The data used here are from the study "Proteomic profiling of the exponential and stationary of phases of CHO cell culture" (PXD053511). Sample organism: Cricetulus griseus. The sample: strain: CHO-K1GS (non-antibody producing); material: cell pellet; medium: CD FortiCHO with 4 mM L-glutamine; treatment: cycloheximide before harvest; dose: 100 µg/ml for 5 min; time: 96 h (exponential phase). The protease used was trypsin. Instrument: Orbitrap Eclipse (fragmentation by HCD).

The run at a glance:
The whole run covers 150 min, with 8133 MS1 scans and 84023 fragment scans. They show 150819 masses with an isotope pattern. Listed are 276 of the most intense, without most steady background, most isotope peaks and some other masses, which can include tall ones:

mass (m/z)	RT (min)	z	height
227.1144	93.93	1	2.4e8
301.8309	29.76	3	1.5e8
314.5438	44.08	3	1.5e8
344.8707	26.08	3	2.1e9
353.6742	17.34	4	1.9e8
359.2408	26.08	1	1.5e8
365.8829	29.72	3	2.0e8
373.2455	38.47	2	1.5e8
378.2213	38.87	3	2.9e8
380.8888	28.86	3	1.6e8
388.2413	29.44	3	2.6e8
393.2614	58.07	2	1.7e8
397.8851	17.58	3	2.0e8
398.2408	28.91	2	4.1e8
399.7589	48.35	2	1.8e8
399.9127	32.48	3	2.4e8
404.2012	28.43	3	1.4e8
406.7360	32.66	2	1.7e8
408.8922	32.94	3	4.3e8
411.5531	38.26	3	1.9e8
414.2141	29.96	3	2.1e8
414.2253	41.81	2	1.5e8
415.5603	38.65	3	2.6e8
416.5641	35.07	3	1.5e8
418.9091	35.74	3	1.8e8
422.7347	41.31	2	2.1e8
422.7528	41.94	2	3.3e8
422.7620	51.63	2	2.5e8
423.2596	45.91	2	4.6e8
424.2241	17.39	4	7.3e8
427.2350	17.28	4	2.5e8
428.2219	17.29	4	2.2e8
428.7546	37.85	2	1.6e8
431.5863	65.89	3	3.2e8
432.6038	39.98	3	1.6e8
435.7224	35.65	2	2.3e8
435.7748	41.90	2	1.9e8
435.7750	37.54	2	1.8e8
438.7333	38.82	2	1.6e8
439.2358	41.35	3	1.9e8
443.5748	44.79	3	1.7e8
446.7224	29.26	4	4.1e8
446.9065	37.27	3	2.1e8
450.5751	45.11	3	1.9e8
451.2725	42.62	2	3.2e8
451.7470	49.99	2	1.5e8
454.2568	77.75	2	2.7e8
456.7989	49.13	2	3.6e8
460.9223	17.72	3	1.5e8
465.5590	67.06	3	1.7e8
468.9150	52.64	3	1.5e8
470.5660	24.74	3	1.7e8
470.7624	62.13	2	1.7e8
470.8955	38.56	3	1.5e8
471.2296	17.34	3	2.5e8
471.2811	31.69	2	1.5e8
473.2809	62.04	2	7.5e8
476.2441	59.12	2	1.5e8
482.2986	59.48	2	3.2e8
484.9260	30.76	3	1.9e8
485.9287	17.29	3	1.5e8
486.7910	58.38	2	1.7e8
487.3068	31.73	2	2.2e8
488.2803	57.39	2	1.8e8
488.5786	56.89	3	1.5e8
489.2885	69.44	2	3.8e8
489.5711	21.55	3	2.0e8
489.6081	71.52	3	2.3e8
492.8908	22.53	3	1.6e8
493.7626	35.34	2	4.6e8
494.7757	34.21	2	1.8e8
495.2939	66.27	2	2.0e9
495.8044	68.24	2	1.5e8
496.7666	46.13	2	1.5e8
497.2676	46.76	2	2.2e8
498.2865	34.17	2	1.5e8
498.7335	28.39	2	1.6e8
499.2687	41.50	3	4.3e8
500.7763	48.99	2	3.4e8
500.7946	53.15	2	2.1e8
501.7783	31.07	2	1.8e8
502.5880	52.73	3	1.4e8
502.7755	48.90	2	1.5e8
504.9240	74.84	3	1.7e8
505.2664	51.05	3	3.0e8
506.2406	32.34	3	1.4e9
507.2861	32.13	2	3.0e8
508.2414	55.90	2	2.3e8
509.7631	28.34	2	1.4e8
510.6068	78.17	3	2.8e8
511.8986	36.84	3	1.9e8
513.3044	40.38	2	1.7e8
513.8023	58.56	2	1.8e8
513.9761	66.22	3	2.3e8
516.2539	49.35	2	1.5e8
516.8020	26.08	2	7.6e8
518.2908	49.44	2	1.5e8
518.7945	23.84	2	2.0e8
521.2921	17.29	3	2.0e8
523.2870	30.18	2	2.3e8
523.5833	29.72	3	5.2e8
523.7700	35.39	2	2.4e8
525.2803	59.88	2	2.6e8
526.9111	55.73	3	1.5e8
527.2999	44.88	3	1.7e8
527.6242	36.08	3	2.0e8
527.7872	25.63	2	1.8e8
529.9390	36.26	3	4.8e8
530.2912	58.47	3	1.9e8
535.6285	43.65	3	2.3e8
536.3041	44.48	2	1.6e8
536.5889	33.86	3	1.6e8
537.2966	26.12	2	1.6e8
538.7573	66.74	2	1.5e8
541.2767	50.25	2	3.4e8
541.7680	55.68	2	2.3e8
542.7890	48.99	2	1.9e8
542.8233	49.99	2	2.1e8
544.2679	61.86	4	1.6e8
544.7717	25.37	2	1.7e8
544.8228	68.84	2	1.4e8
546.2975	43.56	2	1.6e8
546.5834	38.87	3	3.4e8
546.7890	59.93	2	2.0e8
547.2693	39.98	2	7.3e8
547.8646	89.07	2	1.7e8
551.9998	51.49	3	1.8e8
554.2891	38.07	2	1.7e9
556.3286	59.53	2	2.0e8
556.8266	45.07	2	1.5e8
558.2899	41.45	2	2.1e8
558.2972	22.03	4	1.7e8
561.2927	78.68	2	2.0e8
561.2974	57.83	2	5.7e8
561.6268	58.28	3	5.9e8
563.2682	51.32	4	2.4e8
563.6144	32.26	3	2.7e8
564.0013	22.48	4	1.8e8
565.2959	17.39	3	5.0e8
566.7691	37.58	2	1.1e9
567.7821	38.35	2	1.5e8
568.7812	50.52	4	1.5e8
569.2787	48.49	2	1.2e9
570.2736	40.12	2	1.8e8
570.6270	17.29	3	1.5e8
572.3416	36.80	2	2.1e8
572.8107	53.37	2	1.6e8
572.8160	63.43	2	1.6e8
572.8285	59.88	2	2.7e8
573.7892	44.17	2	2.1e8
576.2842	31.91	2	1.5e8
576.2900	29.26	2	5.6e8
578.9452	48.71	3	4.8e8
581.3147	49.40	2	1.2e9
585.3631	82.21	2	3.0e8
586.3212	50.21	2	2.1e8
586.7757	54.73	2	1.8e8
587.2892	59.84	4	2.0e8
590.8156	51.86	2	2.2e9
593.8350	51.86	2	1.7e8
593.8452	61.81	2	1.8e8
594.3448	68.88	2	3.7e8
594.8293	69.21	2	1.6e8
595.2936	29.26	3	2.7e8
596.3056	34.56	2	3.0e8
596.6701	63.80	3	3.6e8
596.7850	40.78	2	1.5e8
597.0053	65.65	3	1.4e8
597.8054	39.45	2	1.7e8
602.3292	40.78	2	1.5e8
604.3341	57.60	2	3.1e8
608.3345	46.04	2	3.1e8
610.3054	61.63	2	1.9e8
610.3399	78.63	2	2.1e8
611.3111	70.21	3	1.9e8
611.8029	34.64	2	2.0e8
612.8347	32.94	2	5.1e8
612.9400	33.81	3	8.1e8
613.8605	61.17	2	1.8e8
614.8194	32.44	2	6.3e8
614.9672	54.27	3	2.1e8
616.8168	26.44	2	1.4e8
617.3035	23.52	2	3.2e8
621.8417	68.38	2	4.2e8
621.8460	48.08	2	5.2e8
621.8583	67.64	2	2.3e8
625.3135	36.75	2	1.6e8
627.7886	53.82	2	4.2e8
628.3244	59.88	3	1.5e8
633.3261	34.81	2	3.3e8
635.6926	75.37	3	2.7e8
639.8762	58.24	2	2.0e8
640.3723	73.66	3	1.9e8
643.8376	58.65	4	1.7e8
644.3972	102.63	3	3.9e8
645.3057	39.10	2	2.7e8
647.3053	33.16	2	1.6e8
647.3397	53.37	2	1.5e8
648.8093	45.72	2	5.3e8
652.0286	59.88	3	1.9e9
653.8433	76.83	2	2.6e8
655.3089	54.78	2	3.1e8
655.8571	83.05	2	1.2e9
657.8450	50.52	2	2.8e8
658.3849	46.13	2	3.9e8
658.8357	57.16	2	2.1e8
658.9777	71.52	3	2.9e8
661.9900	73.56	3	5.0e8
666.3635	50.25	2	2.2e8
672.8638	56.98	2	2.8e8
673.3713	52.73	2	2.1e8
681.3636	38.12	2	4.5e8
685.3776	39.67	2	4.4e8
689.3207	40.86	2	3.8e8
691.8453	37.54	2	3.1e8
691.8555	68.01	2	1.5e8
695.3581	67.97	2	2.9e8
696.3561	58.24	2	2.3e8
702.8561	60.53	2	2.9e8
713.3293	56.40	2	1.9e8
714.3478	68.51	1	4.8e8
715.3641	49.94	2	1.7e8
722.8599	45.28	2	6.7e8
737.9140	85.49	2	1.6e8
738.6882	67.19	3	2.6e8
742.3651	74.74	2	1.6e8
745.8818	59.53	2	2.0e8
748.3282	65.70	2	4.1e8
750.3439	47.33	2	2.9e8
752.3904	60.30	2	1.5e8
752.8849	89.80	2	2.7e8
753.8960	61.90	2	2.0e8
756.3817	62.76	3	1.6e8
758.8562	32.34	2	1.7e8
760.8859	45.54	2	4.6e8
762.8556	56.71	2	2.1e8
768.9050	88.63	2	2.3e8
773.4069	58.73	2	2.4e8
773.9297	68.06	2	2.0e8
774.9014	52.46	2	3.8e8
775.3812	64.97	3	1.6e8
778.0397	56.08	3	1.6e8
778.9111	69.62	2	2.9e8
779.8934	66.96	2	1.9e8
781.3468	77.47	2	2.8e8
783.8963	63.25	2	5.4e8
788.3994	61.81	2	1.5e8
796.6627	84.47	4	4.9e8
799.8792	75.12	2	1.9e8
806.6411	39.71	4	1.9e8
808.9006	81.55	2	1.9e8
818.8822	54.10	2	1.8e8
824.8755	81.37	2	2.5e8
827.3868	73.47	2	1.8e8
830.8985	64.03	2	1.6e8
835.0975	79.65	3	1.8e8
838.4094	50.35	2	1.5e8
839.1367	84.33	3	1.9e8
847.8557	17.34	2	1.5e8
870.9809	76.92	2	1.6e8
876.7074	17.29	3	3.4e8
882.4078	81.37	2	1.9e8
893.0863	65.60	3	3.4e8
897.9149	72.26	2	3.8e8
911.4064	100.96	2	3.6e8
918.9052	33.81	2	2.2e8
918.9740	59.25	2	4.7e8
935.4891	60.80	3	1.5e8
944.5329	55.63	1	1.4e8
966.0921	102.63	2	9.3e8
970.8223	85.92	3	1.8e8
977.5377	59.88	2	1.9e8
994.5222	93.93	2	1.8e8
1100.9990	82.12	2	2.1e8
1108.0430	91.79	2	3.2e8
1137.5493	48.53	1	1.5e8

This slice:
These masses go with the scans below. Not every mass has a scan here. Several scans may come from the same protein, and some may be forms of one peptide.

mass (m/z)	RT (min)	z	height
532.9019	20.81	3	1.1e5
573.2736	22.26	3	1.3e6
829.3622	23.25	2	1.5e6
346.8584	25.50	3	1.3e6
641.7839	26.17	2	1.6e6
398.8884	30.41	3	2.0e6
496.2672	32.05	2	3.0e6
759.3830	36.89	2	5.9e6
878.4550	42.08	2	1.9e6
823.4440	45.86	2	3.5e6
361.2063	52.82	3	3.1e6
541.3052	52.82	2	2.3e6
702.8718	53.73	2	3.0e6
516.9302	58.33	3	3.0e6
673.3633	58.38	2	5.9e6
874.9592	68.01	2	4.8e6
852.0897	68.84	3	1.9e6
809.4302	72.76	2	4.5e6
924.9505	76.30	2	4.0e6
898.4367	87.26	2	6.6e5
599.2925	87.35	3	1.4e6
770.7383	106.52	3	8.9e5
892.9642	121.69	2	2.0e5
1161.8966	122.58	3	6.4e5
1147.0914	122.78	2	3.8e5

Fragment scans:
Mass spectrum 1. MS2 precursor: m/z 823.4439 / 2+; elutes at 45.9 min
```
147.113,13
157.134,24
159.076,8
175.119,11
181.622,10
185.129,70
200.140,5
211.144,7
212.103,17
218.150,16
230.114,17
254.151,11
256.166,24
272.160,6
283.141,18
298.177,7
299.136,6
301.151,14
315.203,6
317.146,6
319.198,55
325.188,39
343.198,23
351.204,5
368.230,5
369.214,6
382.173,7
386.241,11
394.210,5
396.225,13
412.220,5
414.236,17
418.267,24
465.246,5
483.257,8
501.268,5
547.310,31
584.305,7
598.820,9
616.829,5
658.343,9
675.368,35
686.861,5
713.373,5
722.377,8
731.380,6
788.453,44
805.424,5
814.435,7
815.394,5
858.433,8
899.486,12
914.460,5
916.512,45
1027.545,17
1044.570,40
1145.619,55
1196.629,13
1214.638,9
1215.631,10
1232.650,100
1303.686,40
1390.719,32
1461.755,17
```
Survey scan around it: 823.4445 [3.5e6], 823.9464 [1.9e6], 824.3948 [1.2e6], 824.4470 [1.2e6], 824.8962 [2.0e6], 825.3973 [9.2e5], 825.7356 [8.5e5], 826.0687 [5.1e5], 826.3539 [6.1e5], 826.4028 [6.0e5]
Peak labels:
mz,ion
147.113,y(1)
157.134,a(2)
159.076,internal-AS
185.129,b(2)
200.140,y(2)-H2O
212.103,internal-TQ-H2O
218.150,y(2)
230.114,internal-TQ
254.151,internal-VTA-H2O
256.166,b(3)
272.160,internal-VTA
299.136,internal-STQ-H2O
301.151,internal-AASA
315.203,a(4)
317.146,internal-STQ
319.198,y(3)
325.188,b(4)-H2O
343.198,b(4)
386.241,a(5)
396.225,b(5)-H2O
414.236,b(5)
418.267,y(4)
483.257,b(6)-H2O
501.268,b(6)
547.310,y(5)
584.305,b(7)-H2O
616.829,y(11)^2
658.343,y(6)-NH3
675.368,y(6)
686.861,y(13)-H2O^2
722.377,y(14)-H2O^2
731.380,y(14)^2
788.453,y(7)
814.435,prec-H2O^2
858.433,b(9)
899.486,y(8)-NH3
916.512,y(8)
1027.545,y(9)-NH3
1044.570,y(9)
1145.619,y(10)
1214.638,y(11)-H2O
1215.631,y(11)-NH3
1232.650,y(11)
1303.686,y(12)
1390.719,y(13)
1461.755,y(14)
Best hit: LAASASTQQLQEVTAK (confidence 99%)
Protein: Kinesin-like protein (Kif20a, A0A8C2LR41)

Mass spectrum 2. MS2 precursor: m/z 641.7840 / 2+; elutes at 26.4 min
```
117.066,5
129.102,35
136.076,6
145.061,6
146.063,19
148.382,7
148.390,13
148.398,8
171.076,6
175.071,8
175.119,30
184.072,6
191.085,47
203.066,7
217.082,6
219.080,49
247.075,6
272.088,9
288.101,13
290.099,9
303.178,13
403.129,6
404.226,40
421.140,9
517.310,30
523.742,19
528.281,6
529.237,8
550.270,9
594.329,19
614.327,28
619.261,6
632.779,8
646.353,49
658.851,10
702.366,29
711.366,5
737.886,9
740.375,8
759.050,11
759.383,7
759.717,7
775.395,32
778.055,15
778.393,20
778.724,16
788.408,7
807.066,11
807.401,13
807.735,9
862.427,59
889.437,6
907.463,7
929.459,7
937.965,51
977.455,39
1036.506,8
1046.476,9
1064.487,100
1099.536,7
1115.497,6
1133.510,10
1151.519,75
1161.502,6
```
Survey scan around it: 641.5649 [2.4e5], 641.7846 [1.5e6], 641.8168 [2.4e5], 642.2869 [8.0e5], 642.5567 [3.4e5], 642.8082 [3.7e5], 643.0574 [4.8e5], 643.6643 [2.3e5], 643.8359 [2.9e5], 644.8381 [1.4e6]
Peak labels:
mz,ion
175.071,internal-SS
175.119,y(1)
191.085,a(2)
203.066,internal-SD
217.082,internal-SE
219.080,b(2)
272.088,internal-SSD-H2O
288.101,b(3)-H2O
290.099,internal-SSD
303.178,y(2)
403.129,b(4)-H2O
404.226,y(3)
421.140,b(4)
517.310,y(4)
523.742,y(9)-H2O^2
632.779,prec-H2O^2
646.353,y(5)
775.395,y(6)
862.427,y(7)
977.455,y(8)
1046.476,y(9)-H2O
1064.487,y(9)
1133.510,y(10)-H2O
1151.519,y(10)
Best hit: MSSDSEELTQR (confidence 99%)
Protein: Utrophin (Utrn, A0A8C2MXZ2)

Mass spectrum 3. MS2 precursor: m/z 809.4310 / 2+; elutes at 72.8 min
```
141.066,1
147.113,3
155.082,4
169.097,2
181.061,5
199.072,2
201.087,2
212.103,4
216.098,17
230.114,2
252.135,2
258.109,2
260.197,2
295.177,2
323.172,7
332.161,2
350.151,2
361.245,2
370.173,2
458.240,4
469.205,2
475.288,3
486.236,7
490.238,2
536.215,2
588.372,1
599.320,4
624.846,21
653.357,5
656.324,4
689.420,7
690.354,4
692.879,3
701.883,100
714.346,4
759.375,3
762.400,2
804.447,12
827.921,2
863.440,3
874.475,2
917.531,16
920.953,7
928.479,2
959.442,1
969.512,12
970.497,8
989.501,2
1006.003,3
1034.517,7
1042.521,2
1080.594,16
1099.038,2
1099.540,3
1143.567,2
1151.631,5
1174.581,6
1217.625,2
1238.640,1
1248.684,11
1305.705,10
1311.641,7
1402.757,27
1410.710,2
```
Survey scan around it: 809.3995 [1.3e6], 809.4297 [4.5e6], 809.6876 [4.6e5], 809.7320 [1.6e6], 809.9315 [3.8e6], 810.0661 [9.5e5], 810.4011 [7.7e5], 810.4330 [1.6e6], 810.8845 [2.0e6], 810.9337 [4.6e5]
Peak labels:
mz,ion
147.113,y(1)
155.082,internal-PG
169.097,internal-PA
199.072,b(2)-NH3
216.098,b(2)
252.135,internal-PGP
260.197,y(2)
323.172,internal-PGPA
332.161,internal-PAY
361.245,y(3)
370.173,b(4)
475.288,y(4)
486.236,internal-PGPAY
588.372,y(5)
599.320,internal-PGPAYL
624.846,y(11)^2
653.357,y(12)^2
689.420,y(6)
692.879,y(13)-H2O^2
701.883,y(13)^2
804.447,y(7)
917.531,y(8)
1080.594,y(9)
1143.567,b(11)
1151.631,y(10)
1248.684,y(11)
1305.705,y(12)
1402.757,y(13)
Best hit: SQPGPAYLDTLNTLK (confidence 99%)
Protein: Utrophin (Utrn, A0A8C2MXZ2)
Looks chimeric with: GTAEGAVDAMLVHGQDAITVSNGGR (3+, m/z 809.40): b(3) 230.114, y(5) 490.238, y(7) 690.354, y(9) 874.475, y(10) 989.501, y(12) 1174.581, y(13) 1311.641, y(14) 1410.710

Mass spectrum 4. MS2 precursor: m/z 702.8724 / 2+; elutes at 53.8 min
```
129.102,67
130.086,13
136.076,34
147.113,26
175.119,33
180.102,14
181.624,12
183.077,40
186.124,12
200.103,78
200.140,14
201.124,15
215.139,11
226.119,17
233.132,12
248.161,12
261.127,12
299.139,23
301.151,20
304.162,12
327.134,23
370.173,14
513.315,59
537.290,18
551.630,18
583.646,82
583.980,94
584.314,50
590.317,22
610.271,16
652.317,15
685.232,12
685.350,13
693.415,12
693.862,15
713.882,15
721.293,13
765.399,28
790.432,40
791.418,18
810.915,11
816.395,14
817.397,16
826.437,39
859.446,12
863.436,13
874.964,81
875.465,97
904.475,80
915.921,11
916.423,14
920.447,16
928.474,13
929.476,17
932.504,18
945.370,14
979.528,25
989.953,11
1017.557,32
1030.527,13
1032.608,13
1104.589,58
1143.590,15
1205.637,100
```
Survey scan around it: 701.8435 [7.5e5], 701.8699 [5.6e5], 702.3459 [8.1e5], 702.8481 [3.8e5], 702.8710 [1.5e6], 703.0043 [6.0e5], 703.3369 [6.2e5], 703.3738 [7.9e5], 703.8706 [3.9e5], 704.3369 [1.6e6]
Peak labels:
mz,ion
129.102,y(1)-H2O
130.086,y(1)-NH3
147.113,y(1)
183.077,b(2)-NH3
200.103,b(2)
248.161,y(2)
301.151,b(3)
370.173,b(4)-H2O
590.317,y(5)
693.862,prec-H2O^2
790.432,y(7)
904.475,y(8)
929.476,b(9)
1017.557,y(9)
1104.589,y(10)
1205.637,y(11)
Best hit: AQTSLNSLNDLTK (confidence 99%)
Protein: Utrophin (Utrn, A0A8C2MXZ2)

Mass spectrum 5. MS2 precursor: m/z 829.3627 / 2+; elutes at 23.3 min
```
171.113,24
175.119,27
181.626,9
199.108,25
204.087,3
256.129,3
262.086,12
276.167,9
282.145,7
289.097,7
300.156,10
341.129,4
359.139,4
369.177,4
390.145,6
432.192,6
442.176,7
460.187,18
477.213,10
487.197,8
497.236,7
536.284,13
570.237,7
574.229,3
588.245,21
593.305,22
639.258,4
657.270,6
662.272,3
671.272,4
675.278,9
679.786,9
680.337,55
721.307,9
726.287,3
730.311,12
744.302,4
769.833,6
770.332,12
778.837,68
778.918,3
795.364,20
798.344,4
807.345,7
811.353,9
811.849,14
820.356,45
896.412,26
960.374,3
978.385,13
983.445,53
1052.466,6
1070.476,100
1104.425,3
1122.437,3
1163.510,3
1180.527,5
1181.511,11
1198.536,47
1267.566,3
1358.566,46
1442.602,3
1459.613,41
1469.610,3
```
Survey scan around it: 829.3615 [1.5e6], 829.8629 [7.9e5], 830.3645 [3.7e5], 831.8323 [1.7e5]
Peak labels:
mz,ion
171.113,a(2)
175.119,y(1)
199.108,b(2)
262.086,internal-TC[Carbamidomethyl]
276.167,y(2)
282.145,b(3)-H2O
289.097,internal-C[Carbamidomethyl]Q
300.156,b(3)
341.129,internal-PTC[Carbamidomethyl]-H2O
359.139,internal-PTC[Carbamidomethyl]
390.145,internal-TC[Carbamidomethyl]Q
432.192,a(4)
442.176,b(4)-H2O
460.187,b(4)
487.197,internal-PTC[Carbamidomethyl]Q
536.284,y(4)
570.237,b(5)-H2O
574.229,internal-PTC[Carbamidomethyl]QS
588.245,b(5)
593.305,y(5)
657.270,b(6)-H2O
671.272,y(12)-NH3^2
675.278,b(6)
679.786,y(12)^2
680.337,y(6)
721.307,y(13)-H2O^2
730.311,y(13)^2
744.302,b(7)-H2O
769.833,y(14)-H2O^2
778.837,y(14)^2
795.364,y(7)
820.356,prec-H2O^2
896.412,y(8)
960.374,b(9)-H2O
978.385,b(9)
983.445,y(9)
1052.466,y(10)-H2O
1070.476,y(10)
1104.425,b(11)-H2O
1122.437,b(11)
1180.527,y(11)-H2O
1181.511,y(11)-NH3
1198.536,y(11)
1358.566,y(12)
1459.613,y(13)
Best hit: TPTC[Carbamidomethyl]QSSTDSGPYTR (confidence 99%)
Protein: Kinesin-like protein (Kif20a, A0A8C2LR41)

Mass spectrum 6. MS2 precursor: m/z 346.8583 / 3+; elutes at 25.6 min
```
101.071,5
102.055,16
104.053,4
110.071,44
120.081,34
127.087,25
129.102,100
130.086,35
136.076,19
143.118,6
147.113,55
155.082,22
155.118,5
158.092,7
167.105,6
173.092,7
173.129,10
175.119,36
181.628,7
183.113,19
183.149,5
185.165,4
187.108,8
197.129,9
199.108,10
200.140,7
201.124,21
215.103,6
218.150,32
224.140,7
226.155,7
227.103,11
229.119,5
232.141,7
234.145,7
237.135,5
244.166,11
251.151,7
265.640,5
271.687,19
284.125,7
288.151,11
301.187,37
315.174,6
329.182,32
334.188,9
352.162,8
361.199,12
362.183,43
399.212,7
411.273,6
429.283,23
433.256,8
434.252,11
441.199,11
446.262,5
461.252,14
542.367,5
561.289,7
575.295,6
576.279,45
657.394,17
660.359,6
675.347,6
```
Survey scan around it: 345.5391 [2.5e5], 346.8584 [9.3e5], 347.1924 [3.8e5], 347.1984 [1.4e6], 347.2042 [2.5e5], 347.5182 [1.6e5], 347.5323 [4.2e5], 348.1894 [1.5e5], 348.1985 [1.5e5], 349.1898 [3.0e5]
Peak labels:
mz,ion
101.071,a(1)
102.055,imm. E
110.071,imm. H
129.102,y(1)-H2O
130.086,y(1)-NH3
147.113,y(1)
200.140,y(2)-H2O
201.124,y(2)-NH3
218.150,y(2)
224.140,b(2)-H2O
288.151,b(5)-H2O^2
329.182,y(3)-H2O
352.162,internal-HVD
361.199,b(3)-H2O
362.183,b(3)-NH3
399.212,y(7)^2
446.262,y(4)
461.252,b(4)-NH3
561.289,y(5)
575.295,b(5)-H2O
576.279,b(5)-NH3
660.359,y(6)
675.347,b(6)-NH3
Best hit: QIHVDVEAK (confidence 99%)
Protein: Utrophin (Utrn, A0A8C2MXZ2)
Looks chimeric with: GPEVDIKGPK (3+, m/z 347.20): b(2) 155.082, y(2) 244.166, b(3) 284.125, y(3) 301.187, y(4) 429.283, y(5) 542.367, y(6) 657.394

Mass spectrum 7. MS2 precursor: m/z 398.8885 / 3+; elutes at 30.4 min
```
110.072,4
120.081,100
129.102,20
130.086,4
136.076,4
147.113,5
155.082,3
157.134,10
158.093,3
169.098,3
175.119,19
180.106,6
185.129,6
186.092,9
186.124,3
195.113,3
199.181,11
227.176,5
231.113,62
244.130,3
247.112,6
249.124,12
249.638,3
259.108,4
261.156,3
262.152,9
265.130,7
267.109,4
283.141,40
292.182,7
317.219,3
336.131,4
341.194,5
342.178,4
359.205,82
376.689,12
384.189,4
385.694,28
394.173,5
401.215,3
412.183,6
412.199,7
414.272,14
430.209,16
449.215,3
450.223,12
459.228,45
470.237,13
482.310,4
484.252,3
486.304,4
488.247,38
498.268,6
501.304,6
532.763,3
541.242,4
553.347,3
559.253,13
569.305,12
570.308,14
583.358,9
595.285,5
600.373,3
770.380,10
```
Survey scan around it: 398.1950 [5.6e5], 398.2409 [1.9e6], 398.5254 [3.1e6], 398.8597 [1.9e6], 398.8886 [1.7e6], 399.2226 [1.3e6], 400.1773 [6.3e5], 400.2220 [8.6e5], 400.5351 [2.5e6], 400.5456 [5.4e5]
Peak labels:
mz,ion
110.072,imm. H
129.102,y(1)-H2O
130.086,y(1)-NH3
147.113,y(1)
267.109,b(2)
317.219,y(3)
336.131,b(3)-H2O
414.272,y(4)
449.215,b(4)-H2O
459.228,b(9)-H2O^2
501.304,y(5)
595.285,b(5)
600.373,y(6)
Best hit: EHSLQVSPGLK (confidence 90%)
Protein: Kinesin-like protein (Kif20a, A0A8C2LR41)

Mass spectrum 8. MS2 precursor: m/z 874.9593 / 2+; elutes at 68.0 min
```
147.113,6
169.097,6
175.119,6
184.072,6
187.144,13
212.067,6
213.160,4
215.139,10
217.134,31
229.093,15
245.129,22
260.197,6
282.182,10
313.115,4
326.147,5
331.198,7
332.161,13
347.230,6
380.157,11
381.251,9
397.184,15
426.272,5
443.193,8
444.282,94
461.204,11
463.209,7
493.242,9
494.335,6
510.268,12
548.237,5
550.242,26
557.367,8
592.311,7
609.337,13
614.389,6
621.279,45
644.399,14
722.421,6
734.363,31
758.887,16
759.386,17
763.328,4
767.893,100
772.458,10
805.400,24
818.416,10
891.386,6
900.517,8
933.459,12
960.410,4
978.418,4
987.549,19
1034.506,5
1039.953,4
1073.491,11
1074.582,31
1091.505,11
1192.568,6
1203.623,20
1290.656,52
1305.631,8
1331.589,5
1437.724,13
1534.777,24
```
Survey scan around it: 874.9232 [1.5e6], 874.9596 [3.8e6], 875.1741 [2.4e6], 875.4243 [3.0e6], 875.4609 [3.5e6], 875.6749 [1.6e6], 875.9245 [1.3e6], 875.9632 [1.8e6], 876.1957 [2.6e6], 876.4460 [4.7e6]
Peak labels:
mz,ion
147.113,y(1)
187.144,a(2)
215.139,b(2)
217.134,internal-PF-CO
245.129,internal-PF
260.197,y(2)
332.161,internal-PFS
347.230,y(3)
426.272,y(4)-H2O
444.282,y(4)
461.204,internal-PFSE
548.237,internal-PFSES
557.367,y(5)
644.399,y(6)
758.887,y(14)-H2O^2
759.386,y(14)-NH3^2
767.893,y(14)^2
772.458,y(7)
818.416,y(15)^2
900.517,y(8)
987.549,y(9)
1074.582,y(10)
1203.623,y(11)
1290.656,y(12)
1305.631,b(12)
1437.724,y(13)
1534.777,y(14)
Best hit: ITPFSESSQQSLPSLK (confidence 99%)
Protein: Utrophin (Utrn, A0A8C2MXZ2)

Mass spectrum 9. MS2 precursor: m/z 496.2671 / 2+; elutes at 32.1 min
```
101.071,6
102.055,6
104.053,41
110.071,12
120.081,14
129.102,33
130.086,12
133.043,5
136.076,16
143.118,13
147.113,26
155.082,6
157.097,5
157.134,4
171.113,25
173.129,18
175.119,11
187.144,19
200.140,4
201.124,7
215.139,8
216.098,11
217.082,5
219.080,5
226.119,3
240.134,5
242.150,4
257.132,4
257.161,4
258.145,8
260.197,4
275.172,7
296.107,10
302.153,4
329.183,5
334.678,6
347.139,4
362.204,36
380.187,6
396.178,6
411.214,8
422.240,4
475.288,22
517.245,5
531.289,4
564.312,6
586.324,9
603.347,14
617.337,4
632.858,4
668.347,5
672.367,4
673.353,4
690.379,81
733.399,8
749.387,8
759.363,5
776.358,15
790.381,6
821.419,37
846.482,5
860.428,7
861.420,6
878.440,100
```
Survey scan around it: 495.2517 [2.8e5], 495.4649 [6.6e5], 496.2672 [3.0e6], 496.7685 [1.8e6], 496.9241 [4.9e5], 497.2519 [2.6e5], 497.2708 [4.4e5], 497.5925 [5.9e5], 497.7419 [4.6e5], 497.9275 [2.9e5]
Peak labels:
mz,ion
101.071,imm. Q
104.053,imm. M
129.102,y(1)-H2O
130.086,y(1)-NH3
143.118,a(2)
147.113,y(1)
171.113,b(2)
173.129,internal-IS-CO
201.124,internal-IS
216.098,internal-SQ
219.080,internal-MS
242.150,internal-QI
257.161,y(2)-H2O
258.145,y(2)-NH3
275.172,y(2)
302.153,b(3)
329.183,internal-SQI
347.139,internal-MSQ
362.204,y(3)
411.214,y(7)^2
475.288,y(4)
517.245,b(5)
586.324,y(5)-NH3
603.347,y(5)
672.367,y(6)-H2O
673.353,y(6)-NH3
690.379,y(6)
821.419,y(7)
860.428,y(8)-H2O
861.420,y(8)-NH3
878.440,y(8)
Best hit: LGMSQISQK (confidence 99%)
Protein: Utrophin (Utrn, A0A8C2MXZ2)

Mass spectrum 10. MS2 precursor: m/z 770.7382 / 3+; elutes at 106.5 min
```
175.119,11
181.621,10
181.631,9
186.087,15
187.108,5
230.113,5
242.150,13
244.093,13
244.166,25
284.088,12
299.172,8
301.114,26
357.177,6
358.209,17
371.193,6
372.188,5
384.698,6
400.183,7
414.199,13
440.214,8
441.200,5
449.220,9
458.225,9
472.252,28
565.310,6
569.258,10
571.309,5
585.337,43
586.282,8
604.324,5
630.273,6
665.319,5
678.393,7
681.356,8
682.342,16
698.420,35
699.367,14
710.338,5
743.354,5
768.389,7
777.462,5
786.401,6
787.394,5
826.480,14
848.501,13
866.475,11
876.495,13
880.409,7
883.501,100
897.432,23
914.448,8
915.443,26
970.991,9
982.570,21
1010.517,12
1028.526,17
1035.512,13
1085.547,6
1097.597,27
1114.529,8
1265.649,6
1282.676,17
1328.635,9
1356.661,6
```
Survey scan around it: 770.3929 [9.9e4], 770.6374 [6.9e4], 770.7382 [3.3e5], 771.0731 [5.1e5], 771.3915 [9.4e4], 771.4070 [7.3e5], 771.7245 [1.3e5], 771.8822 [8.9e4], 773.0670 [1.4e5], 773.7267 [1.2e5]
Peak labels:
mz,ion
186.087,internal-GQ
230.113,b(2)
242.150,internal-QL
244.093,internal-DQ
244.166,y(2)
299.172,internal-IGQ
301.114,internal-GQD
357.177,internal-LDQ
358.209,y(3)
400.183,internal-GQDV
414.199,internal-IGQD
440.214,b(4)-H2O
441.200,b(4)-NH3
458.225,b(4)
472.252,y(4)
569.258,b(5)-NH3
585.337,y(5)
586.282,b(5)
604.324,y(11)-H2O^2
681.356,b(6)-H2O
682.342,b(6)-NH3
698.420,y(6)
699.367,b(6)
768.389,b(7)-H2O
786.401,b(7)
826.480,y(7)
866.475,y(8)-NH3
883.501,y(8)
897.432,b(8)-H2O
915.443,b(8)
982.570,y(9)
1010.517,b(9)-H2O
1028.526,b(9)
1085.547,b(10)
1097.597,y(10)
1265.649,y(12)-NH3
1282.676,y(12)
1328.635,b(12)
Best hit: QTLDQLSEIGQDVGQLLNNPK (confidence 99%)
Protein: Utrophin (Utrn, A0A8C2MXZ2)

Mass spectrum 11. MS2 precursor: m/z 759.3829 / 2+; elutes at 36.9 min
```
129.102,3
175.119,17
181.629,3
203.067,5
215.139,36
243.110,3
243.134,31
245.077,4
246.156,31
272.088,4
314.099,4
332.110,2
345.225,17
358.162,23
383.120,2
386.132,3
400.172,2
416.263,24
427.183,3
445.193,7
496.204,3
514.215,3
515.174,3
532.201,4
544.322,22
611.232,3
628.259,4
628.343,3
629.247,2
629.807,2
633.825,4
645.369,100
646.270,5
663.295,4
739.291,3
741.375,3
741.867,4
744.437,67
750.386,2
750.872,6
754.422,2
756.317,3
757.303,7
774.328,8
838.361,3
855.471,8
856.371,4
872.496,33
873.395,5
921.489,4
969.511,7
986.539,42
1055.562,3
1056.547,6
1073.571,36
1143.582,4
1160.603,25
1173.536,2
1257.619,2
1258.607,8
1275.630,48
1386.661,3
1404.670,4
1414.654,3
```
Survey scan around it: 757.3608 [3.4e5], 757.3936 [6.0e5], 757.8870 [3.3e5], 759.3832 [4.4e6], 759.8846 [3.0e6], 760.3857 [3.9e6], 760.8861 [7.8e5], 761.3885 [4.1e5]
Peak labels:
mz,ion
175.119,y(1)
203.067,internal-DS
215.139,a(2)
243.110,internal-NQ
243.134,b(2)
245.077,internal-ED
246.156,y(2)
314.099,internal-EDS-H2O
332.110,internal-EDS
345.225,y(3)
358.162,b(3)
416.263,y(4)
427.183,b(4)-H2O
445.193,b(4)
514.215,b(5)-H2O
544.322,y(5)
628.259,b(6)-H2O
628.343,y(6)-NH3
629.247,b(6)-NH3
629.807,y(12)-NH3^2
645.369,y(6)
646.270,b(6)
744.437,y(7)
750.872,prec-NH3^2
756.317,b(7)-H2O
757.303,b(7)-NH3
774.328,b(7)
855.471,y(8)-NH3
856.371,b(8)-NH3
872.496,y(8)
873.395,b(8)
969.511,y(9)-NH3
986.539,y(9)
1055.562,y(10)-H2O
1056.547,y(10)-NH3
1073.571,y(10)
1143.582,y(11)-NH3
1160.603,y(11)
1173.536,b(11)
1257.619,y(12)-H2O
1258.607,y(12)-NH3
1275.630,y(12)
1386.661,y(13)-H2O
1404.670,y(13)
Best hit: LEDSSNQVTQAVAR (confidence 99%)
Protein: Utrophin (Utrn, A0A8C2MXZ2)

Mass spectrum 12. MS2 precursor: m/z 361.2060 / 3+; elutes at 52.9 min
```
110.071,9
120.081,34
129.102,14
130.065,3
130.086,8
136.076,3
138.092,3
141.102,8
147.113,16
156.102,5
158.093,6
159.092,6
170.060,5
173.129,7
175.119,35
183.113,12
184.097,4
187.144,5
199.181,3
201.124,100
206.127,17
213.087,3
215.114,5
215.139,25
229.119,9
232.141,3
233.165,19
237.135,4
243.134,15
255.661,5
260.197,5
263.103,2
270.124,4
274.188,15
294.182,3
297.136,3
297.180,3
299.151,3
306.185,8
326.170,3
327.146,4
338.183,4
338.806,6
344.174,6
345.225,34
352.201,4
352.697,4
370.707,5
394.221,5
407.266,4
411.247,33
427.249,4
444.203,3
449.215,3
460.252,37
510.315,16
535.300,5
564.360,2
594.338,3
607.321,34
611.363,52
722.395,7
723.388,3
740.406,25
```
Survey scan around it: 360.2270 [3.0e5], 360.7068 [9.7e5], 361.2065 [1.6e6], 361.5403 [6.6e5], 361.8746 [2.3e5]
Peak labels:
mz,ion
110.071,imm. H
158.093,y(1)-NH3
175.119,y(1)
201.124,a(2)
206.127,y(3)^2
215.139,internal-LE-CO
229.119,b(2)
237.135,internal-VH
243.134,internal-LE
255.661,y(4)^2
274.188,y(2)
297.180,y(5)-H2O^2
306.185,y(5)^2
338.183,internal-TVH
370.707,y(6)^2
394.221,y(3)-NH3
411.247,y(3)
427.249,y(7)^2
510.315,y(4)
594.338,y(5)-NH3
611.363,y(5)
722.395,y(6)-H2O
740.406,y(6)
Best hit: DLLETVHVR (confidence 99%)
Protein: Utrophin (Utrn, A0A8C2MXZ2)

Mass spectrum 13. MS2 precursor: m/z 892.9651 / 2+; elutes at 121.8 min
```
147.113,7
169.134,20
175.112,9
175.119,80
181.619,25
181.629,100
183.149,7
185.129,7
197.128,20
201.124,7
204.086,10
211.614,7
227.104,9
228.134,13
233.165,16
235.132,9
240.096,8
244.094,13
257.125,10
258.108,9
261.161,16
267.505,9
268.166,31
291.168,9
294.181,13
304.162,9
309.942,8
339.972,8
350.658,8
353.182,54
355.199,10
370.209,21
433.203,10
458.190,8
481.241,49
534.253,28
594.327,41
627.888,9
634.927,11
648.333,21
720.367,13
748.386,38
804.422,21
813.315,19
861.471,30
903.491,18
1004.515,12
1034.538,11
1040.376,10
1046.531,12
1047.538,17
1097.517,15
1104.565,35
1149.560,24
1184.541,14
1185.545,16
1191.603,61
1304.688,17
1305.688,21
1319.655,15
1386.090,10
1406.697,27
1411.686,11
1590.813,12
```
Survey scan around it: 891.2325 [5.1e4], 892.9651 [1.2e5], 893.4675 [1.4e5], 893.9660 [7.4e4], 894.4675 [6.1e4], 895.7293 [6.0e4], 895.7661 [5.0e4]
Peak labels:
mz,ion
175.119,y(1)
197.128,a(2)
201.124,internal-LS
257.125,internal-QQ
304.162,y(2)
353.182,b(3)
370.209,internal-LQQ
433.203,y(3)
481.241,b(4)
534.253,y(4)
594.327,b(5)
720.367,b(7)-H2O
748.386,y(6)
861.471,y(7)
1047.538,y(8)
1104.565,y(9)
1191.603,y(10)
1304.688,y(11)
1305.688,y(11)+i
Best hit: [Gln->pyro-Glu]-QLQQLSGWLTLTEER (confidence 99%)
Protein: Utrophin (Utrn, A0A8C2MXZ2)

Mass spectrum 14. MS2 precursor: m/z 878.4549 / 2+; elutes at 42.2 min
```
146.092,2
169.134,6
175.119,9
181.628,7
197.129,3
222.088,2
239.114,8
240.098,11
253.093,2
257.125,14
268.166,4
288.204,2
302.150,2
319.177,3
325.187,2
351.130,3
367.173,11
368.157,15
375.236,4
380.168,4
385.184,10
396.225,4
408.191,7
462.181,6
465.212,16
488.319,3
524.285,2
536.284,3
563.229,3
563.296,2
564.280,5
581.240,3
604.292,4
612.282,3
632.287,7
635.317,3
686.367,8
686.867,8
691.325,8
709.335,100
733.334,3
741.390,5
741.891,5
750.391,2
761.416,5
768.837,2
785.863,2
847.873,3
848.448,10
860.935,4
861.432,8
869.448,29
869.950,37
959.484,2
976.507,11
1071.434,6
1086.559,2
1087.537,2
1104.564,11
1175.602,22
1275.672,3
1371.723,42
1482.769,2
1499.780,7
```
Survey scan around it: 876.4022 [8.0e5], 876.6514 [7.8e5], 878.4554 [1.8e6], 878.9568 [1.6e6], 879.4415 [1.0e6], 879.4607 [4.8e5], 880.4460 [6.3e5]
Peak labels:
mz,ion
169.134,internal-PV-CO
175.119,y(1)
197.129,internal-PV
239.114,b(2)-H2O
240.098,b(2)-NH3
257.125,b(2)
268.166,internal-PVA
288.204,y(2)
325.187,internal-QPV
367.173,b(3)-H2O
368.157,b(3)-NH3
375.236,y(3)
385.184,b(3)
396.225,internal-QPVA
465.212,b(4)-NH3
488.319,y(4)
524.285,internal-PVAQQ
563.296,b(5)-H2O
564.280,b(5)-NH3
635.317,b(6)-NH3
686.367,y(13)^2
686.867,y(13)^2+i
741.390,y(14)-H2O^2
741.891,y(14)-H2O^2+i
750.391,y(14)^2
761.416,y(7)
848.448,y(8)
869.448,prec-H2O^2
869.950,prec-H2O^2+i
959.484,y(9)-NH3
976.507,y(9)
1086.559,y(10)-H2O
1087.537,y(10)-NH3
1104.564,y(10)
1175.602,y(11)
1371.723,y(13)
1482.769,y(14)-NH3
1499.780,y(14)
Best hit: QQQPVAQQSGSELSLR (confidence 99%)
Protein: Kinesin-like protein (Kif20a, A0A8C2LR41)

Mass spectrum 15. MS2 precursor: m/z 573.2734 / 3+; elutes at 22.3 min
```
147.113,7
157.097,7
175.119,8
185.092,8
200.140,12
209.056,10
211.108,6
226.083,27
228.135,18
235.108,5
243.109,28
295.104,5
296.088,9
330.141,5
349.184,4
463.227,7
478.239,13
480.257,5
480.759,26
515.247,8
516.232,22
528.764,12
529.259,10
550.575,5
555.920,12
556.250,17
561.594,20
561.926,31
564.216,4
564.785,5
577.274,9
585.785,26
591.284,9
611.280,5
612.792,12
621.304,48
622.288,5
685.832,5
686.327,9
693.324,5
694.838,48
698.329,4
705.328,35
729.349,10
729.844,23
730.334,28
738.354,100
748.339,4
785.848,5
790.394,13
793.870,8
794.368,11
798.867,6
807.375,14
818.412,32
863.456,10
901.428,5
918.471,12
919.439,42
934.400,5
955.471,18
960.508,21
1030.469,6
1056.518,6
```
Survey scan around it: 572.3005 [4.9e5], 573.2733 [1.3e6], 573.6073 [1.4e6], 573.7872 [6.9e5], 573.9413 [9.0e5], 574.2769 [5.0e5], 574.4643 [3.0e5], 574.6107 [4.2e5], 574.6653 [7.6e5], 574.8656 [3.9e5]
Peak labels:
mz,ion
175.119,y(1)
200.140,internal-LN-CO
226.083,b(2)-NH3
228.135,internal-LN
235.108,internal-SF
243.109,b(2)
330.141,b(3)
349.184,y(3)
463.227,y(4)
478.239,y(8)^2
528.764,y(9)^2
577.274,y(10)-NH3^2
585.785,y(10)^2
591.284,y(5)
612.792,y(11)-NH3^2
621.304,y(11)^2
685.832,y(12)-H2O^2
686.327,y(12)-NH3^2
694.838,y(12)^2
705.328,y(6)
729.349,y(13)-H2O^2
729.844,y(13)-NH3^2
738.354,y(13)^2
793.870,y(14)-NH3^2
794.368,y(14)-NH3^2+i
818.412,y(7)
955.471,y(8)
1056.518,y(9)
Best hit: NQSFANTHLNQNSSR (confidence 99%)
Protein: Kinesin-like protein (Kif20a, A0A8C2LR41)

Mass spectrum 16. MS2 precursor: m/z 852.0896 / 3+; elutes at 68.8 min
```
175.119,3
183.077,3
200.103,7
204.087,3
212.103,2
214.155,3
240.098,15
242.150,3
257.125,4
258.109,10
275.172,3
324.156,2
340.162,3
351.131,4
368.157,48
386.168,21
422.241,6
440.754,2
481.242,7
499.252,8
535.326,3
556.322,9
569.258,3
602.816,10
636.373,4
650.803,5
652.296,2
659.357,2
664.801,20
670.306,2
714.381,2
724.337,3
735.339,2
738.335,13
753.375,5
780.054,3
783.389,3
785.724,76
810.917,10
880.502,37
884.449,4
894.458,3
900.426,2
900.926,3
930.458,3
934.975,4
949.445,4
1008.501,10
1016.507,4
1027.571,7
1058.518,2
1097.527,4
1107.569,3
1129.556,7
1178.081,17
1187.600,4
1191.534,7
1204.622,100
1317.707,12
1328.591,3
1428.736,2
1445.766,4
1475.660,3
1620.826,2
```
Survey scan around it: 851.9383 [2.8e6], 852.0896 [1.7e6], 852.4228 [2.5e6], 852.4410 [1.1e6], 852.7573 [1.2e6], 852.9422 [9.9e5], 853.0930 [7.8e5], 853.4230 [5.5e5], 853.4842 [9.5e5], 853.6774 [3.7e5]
Peak labels:
mz,ion
175.119,y(1)
183.077,b(2)-NH3
200.103,b(2)
212.103,internal-PGG
324.156,internal-PPE
440.754,y(9)^2
556.322,y(6)
735.339,internal-PPEYTF
753.375,y(22)^3
785.724,y(23)^3
810.917,y(17)^2
880.502,y(9)
884.449,y(18)^2
934.975,y(19)^2
1016.507,y(20)^2
1027.571,y(10)
1129.556,y(22)^2
1178.081,y(23)^2
1620.826,y(17)
Best hit: AQPPEYTFPSGSGAHFPQVPGGAVR (confidence 90%)
Protein: Phosphatidylinositol 4-kinase type 2 (Pi4k2a, A0A8C2LMT4)
Looks chimeric with: EQQLPVNEETLFQK (2+, m/z 851.94): b(2) 258.109, y(2) 275.172, b(3) 386.168, y(3) 422.241, b(4) 499.252, y(4) 535.326, y(5) 636.373, y(7) 894.458, y(8) 1008.501, y(9) 1107.569, y(10) 1204.622, y(11) 1317.707, y(12) 1445.766

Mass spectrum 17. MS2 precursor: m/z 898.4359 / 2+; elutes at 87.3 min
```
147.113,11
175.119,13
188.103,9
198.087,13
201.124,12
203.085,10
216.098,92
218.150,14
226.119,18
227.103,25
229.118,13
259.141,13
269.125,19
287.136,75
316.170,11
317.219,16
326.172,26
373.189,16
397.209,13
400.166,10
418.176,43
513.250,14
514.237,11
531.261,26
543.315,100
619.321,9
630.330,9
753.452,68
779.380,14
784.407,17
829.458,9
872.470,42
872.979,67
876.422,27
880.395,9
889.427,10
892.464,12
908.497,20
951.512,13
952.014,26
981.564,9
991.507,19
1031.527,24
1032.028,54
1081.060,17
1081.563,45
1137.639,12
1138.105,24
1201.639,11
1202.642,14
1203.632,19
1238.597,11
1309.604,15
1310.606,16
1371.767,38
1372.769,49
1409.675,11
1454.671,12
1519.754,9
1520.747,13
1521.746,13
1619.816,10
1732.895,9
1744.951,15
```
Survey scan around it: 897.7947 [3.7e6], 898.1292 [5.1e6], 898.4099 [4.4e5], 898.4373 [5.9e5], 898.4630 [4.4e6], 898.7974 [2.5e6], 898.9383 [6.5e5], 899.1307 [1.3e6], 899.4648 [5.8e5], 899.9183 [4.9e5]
Peak labels:
mz,ion
147.113,y(1)
201.124,a(2)
229.118,b(2)
779.380,y(7)
889.427,prec-H2O^2
892.464,y(8)
1238.597,y(11)
1454.671,y(13)
Best hit: DLLSEC[Carbamidomethyl]SVISTSLEDK (confidence 90%)
Protein: Kinesin-like protein (Kif20a, A0A8C2LR41)
Looks chimeric with: NTAMLVC[Carbamidomethyl]SAPQFPHGVIDPIPEVAK (3+, m/z 897.79): b(2) 216.098, y(2) 218.150, b(3) 287.136, y(3) 317.219, b(4) 418.176, b(5) 531.261, y(5) 543.315, b(6) 630.330, y(7) 753.452, y(9) 981.564, y(13) 1371.767

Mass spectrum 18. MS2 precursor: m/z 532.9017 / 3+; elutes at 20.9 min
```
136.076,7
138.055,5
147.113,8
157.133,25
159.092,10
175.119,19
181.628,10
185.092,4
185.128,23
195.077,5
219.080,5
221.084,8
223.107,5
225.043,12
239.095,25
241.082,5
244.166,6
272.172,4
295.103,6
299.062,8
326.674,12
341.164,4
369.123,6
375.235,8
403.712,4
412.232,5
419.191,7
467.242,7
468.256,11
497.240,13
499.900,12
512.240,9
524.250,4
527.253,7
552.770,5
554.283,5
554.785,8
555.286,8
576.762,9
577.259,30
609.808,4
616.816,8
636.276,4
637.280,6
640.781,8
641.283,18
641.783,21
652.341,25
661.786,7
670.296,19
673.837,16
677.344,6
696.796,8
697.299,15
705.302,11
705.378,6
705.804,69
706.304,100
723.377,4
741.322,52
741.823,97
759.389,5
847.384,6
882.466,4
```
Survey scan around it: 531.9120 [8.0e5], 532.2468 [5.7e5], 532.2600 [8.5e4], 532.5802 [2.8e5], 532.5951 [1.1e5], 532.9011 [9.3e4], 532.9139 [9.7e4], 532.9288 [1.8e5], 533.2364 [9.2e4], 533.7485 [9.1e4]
Peak labels:
mz,ion
147.113,y(1)
159.092,imm. W
241.082,b(2)-NH3
412.232,y(3)
497.240,y(8)^2
527.253,y(4)
577.259,y(9)^2
661.786,y(10)-NH3^2
670.296,y(10)^2
759.389,y(6)-H2O
Best hit: EQWC[Carbamidomethyl]SEHLDHQK (confidence 90%)
Protein: Kinesin-like protein (Kif20a, A0A8C2LR41)

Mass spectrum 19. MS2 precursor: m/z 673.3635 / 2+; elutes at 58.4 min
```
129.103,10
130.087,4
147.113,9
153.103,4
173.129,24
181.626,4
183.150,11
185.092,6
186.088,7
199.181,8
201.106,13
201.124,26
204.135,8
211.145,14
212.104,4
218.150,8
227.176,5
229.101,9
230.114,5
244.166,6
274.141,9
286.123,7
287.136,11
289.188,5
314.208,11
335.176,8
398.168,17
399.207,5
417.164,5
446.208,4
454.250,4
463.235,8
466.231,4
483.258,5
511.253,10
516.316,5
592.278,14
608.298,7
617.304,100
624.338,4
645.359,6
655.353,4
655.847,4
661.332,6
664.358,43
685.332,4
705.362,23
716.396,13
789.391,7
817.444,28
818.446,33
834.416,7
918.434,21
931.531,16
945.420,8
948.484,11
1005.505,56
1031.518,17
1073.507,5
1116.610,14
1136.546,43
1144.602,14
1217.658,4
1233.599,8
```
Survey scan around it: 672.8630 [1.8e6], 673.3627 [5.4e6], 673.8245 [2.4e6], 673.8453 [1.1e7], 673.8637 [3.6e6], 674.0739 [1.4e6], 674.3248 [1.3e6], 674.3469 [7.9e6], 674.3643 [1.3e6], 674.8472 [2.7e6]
Peak labels:
mz,ion
129.103,y(1)-H2O
130.087,y(1)-NH3
147.113,y(1)
204.135,y(2)
212.104,b(2)-H2O
230.114,b(2)
287.136,b(3)
335.176,y(3)
398.168,b(4)-NH3
446.208,y(4)-NH3
463.235,y(4)
511.253,b(5)-NH3
592.278,y(5)
624.338,b(6)-NH3
664.358,prec-H2O^2
705.362,y(6)
818.446,y(7)
931.531,y(8)
1116.610,y(10)
1217.658,y(11)
Best hit: QTGQILLEQMGK (confidence 99%)
Protein: Utrophin (Utrn, A0A8C2MXZ2)
Looks chimeric with: LPMGMTAENLAAK (2+, m/z 673.85): b(2) 211.145, y(2) 218.150, y(3) 289.188, b(4) 399.207, y(5) 516.316, y(6) 645.359, y(7) 716.396, y(8) 817.444, b(9) 945.420, y(9) 948.484, y(10) 1005.505, y(11) 1136.546, y(12) 1233.599

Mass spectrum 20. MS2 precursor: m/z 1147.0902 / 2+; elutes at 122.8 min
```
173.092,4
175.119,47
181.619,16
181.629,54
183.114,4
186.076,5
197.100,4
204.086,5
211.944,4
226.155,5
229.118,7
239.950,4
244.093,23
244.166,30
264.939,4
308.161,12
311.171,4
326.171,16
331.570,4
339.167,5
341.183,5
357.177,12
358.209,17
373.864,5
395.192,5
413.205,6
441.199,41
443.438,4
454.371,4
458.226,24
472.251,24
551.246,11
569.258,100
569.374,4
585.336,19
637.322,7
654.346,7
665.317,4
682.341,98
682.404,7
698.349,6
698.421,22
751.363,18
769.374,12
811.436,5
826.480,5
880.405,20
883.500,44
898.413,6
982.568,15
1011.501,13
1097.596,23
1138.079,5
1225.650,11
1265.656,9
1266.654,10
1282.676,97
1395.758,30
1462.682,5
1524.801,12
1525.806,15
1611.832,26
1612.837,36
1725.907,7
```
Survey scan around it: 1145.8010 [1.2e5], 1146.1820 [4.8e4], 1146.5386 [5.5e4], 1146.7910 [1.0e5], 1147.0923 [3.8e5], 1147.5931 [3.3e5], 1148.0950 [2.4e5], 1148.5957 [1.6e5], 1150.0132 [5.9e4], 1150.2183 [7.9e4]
Against scan 10, the neutral mass is about 17.03 Da lighter. Recurring here: scan 10's y(4), y(5), y(6), y(7), y(8), y(9), y(10) and y(12). Moved by the same mass: that scan's b(4) to 441.199, b(5) to 569.258, b(6) to 682.341, b(7) to 769.374, b(8) to 898.413.
Peak labels:
mz,ion
226.155,y(2)-H2O
229.118,internal-LD
244.093,internal-DQ
244.166,y(2)
308.161,b(3)-H2O
326.171,b(3)
341.183,y(3)-NH3
357.177,internal-LDQ
358.209,y(3)
413.205,a(4)
441.199,b(4)
458.226,internal-TLDQ
472.251,y(4)
551.246,b(5)-H2O
569.258,b(5)
585.336,y(5)
654.346,a(6)
665.317,b(6)-NH3
682.341,b(6)
698.421,y(6)
751.363,b(7)-H2O
769.374,b(7)
826.480,y(7)
880.405,b(8)-H2O
883.500,y(8)
898.413,b(8)
982.568,y(9)
1011.501,b(9)
1097.596,y(10)
1138.079,prec-H2O^2
1225.650,y(11)
1265.656,y(12)-NH3
1266.654,y(12)-NH3+i
1282.676,y(12)
1395.758,y(13)
1524.801,y(14)
1525.806,y(14)+i
1611.832,y(15)
1612.837,y(15)+i
Best hit: [Gln->pyro-Glu]-QTLDQLSEIGQDVGQLLNNPK (confidence 99%)
Protein: Utrophin (Utrn, A0A8C2MXZ2)

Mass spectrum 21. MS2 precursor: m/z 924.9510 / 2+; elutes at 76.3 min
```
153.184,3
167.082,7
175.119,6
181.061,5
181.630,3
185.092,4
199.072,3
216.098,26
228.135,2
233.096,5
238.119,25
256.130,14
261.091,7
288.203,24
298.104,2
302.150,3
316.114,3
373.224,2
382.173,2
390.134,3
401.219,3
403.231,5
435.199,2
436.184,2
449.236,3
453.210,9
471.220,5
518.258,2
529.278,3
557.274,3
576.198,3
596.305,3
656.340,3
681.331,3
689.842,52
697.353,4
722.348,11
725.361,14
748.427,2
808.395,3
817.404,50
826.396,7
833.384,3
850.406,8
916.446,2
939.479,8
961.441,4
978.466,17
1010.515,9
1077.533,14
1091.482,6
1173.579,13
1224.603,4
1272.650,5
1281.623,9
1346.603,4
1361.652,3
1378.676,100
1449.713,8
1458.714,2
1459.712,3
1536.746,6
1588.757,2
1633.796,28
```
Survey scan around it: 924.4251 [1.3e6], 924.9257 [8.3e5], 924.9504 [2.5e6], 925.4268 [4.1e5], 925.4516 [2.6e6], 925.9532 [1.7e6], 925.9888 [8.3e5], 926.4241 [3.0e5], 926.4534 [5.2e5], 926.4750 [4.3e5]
Peak labels:
mz,ion
167.082,internal-PS-H2O
175.119,y(1)
185.092,internal-PS
199.072,b(2)-NH3
216.098,b(2)
228.135,internal-VQ
238.119,internal-PSA-H2O
256.130,internal-PSA
288.203,y(2)
302.150,internal-PGF
382.173,b(4)-H2O
401.219,internal-PGFV
403.231,y(3)
453.210,b(5)-H2O
471.220,b(5)
518.258,y(4)
529.278,internal-PGFVQ
557.274,internal-PSAPGF
681.331,y(12)-NH3^2
689.842,y(12)^2
722.348,y(6)
725.361,y(13)^2
808.395,y(15)-H2O^2
817.404,y(15)^2
833.384,y(7)-NH3
850.406,y(7)
961.441,y(8)-NH3
978.466,y(8)
1077.533,y(9)
1224.603,y(10)
1281.623,y(11)
1361.652,y(12)-NH3
1378.676,y(12)
1449.713,y(13)
1536.746,y(14)
1633.796,y(15)
Best hit: SQPSAPGFVQQGFDDLR (confidence 99%)
Protein: Utrophin (Utrn, A0A8C2MXZ2)
Looks chimeric with: MEEGEVYAIETFGSTGK (2+, m/z 924.43): b(2) 261.091, b(3) 390.134, y(5) 449.236, b(5) 576.198, y(6) 596.305, y(7) 697.353, y(8) 826.396, y(9) 939.479, y(10) 1010.515, y(11) 1173.579, y(12) 1272.650, y(14) 1458.714

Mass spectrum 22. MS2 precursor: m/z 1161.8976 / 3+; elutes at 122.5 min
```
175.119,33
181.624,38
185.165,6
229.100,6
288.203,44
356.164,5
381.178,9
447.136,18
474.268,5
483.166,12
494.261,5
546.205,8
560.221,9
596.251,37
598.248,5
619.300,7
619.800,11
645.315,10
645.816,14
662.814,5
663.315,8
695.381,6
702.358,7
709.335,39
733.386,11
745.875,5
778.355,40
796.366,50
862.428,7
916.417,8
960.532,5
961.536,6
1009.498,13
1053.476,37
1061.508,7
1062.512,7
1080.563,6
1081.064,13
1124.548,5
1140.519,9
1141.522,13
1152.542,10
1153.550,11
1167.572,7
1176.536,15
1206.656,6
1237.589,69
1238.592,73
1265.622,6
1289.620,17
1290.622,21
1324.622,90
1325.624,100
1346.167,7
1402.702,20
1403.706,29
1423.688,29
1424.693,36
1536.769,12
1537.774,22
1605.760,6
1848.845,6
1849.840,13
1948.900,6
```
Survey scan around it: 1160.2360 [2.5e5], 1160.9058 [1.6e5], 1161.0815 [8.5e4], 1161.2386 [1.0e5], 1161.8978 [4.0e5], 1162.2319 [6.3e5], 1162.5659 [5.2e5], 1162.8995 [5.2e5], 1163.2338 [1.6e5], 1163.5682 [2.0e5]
Peak labels:
mz,ion
175.119,y(1)
229.100,internal-PM
288.203,y(2)
381.178,internal-PPAD
447.136,internal-SDED
474.268,y(4)
483.166,b(4)
494.261,internal-PPADL
596.251,b(5)
619.300,y(11)^2
619.800,y(11)^2+i
645.315,b(12)^2
645.816,b(12)^2+i
662.814,y(12)^2
663.315,y(12)^2+i
709.335,b(6)
733.386,y(7)
778.355,b(7)-H2O
796.366,b(7)
862.428,y(8)
1009.498,y(9)
1061.508,b(10)
1062.512,b(10)+i
1176.536,b(11)
1237.589,y(11)
1238.592,y(23)-H2O^2
1289.620,b(12)
1290.622,b(12)+i
1324.622,y(12)
1325.624,y(12)+i
1402.702,b(13)
1403.706,b(13)+i
1423.688,y(13)
1424.693,y(13)+i
1536.769,y(14)
1848.845,b(17)
Best hit: [Acetyl]-MDHGILSPPADLLSDEDVLVSPMFESTAADLR (confidence 99%)
Protein: Kinesin-like protein (Kif20a, A0A8C2LR41)

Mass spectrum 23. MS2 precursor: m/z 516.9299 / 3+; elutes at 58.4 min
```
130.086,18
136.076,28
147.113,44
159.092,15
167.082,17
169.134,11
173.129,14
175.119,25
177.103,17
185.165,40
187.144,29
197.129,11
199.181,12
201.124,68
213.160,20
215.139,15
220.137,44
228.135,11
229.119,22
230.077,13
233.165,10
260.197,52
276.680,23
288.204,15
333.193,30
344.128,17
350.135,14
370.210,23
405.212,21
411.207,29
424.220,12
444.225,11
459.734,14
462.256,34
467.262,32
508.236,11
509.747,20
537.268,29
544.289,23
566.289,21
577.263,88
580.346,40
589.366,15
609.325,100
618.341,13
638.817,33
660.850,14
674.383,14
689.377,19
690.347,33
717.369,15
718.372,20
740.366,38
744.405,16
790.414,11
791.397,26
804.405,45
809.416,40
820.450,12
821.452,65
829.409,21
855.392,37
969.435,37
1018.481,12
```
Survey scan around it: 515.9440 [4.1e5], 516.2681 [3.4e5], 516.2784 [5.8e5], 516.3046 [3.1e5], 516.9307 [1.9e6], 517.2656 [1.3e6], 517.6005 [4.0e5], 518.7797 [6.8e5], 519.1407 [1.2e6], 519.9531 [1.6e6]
Peak labels:
mz,ion
130.086,y(1)-NH3
147.113,y(1)
260.197,y(2)
350.135,internal-FSD
370.210,b(4)
405.212,b(8)^2
462.256,y(4)
467.262,b(5)
537.268,internal-PPIND
580.346,b(6)
609.325,y(5)
638.817,y(11)^2
740.366,y(6)
809.416,b(8)
855.392,y(7)
969.435,y(8)
Best hit: SGKPPINDMFSDLK (confidence 99%)
Protein: Utrophin (Utrn, A0A8C2MXZ2)

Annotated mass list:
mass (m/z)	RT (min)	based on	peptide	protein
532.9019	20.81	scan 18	EQWC[Carbamidomethyl]SEHLDHQK	Kif20a
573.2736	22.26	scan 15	NQSFANTHLNQNSSR	Kif20a
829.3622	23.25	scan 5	TPTC[Carbamidomethyl]QSSTDSGPYTR	Kif20a
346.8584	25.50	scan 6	QIHVDVEAK	Utrn
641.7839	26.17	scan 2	MSSDSEELTQR	Utrn
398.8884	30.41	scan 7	EHSLQVSPGLK	Kif20a
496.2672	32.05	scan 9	LGMSQISQK	Utrn
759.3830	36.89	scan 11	LEDSSNQVTQAVAR	Utrn
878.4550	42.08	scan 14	QQQPVAQQSGSELSLR	Kif20a
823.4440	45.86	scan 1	LAASASTQQLQEVTAK	Kif20a
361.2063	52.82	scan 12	DLLETVHVR	Utrn
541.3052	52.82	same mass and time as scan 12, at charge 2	DLLETVHVR	Utrn
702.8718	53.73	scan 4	AQTSLNSLNDLTK	Utrn
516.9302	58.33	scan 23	SGKPPINDMFSDLK	Utrn
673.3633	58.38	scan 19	QTGQILLEQMGK	Utrn
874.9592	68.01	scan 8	ITPFSESSQQSLPSLK	Utrn
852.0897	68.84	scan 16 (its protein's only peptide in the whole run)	AQPPEYTFPSGSGAHFPQVPGGAVR	Pi4k2a (rests on one peptide)
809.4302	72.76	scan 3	SQPGPAYLDTLNTLK	Utrn
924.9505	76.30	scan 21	SQPSAPGFVQQGFDDLR	Utrn
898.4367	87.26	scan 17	DLLSEC[Carbamidomethyl]SVISTSLEDK	Kif20a
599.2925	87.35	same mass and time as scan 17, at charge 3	DLLSEC[Carbamidomethyl]SVISTSLEDK	Kif20a
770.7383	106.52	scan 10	QTLDQLSEIGQDVGQLLNNPK	Utrn
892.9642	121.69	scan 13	[Gln->pyro-Glu]-QLQQLSGWLTLTEER	Utrn
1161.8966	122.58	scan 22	[Acetyl]-MDHGILSPPADLLSDEDVLVSPMFESTAADLR	Kif20a
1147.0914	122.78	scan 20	[Gln->pyro-Glu]-QTLDQLSEIGQDVGQLLNNPK	Utrn

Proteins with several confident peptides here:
- Scans 1, 5, 7, 14, 15, 17, 18 and 22: 8 peptides of Kinesin-like protein (Kif20a, A0A8C2LR41). These scans cover residues 1-32, 38-53, 363-377, 524-534, 602-613, 658-673, 678-693 and 856-870 of its 888 residues.
- Scans 2, 3, 4, 6, 8, 9, 10, 11, 12, 13, 19, 20, 21 and 23: 13 peptides of Utrophin (Utrn, A0A8C2MXZ2). These scans cover residues 48-61, 426-440, 585-605, 610-620, 628-659, 681-689, 750-761, 823-838, 867-883, 906-920 and 930-942 of its 3430 residues.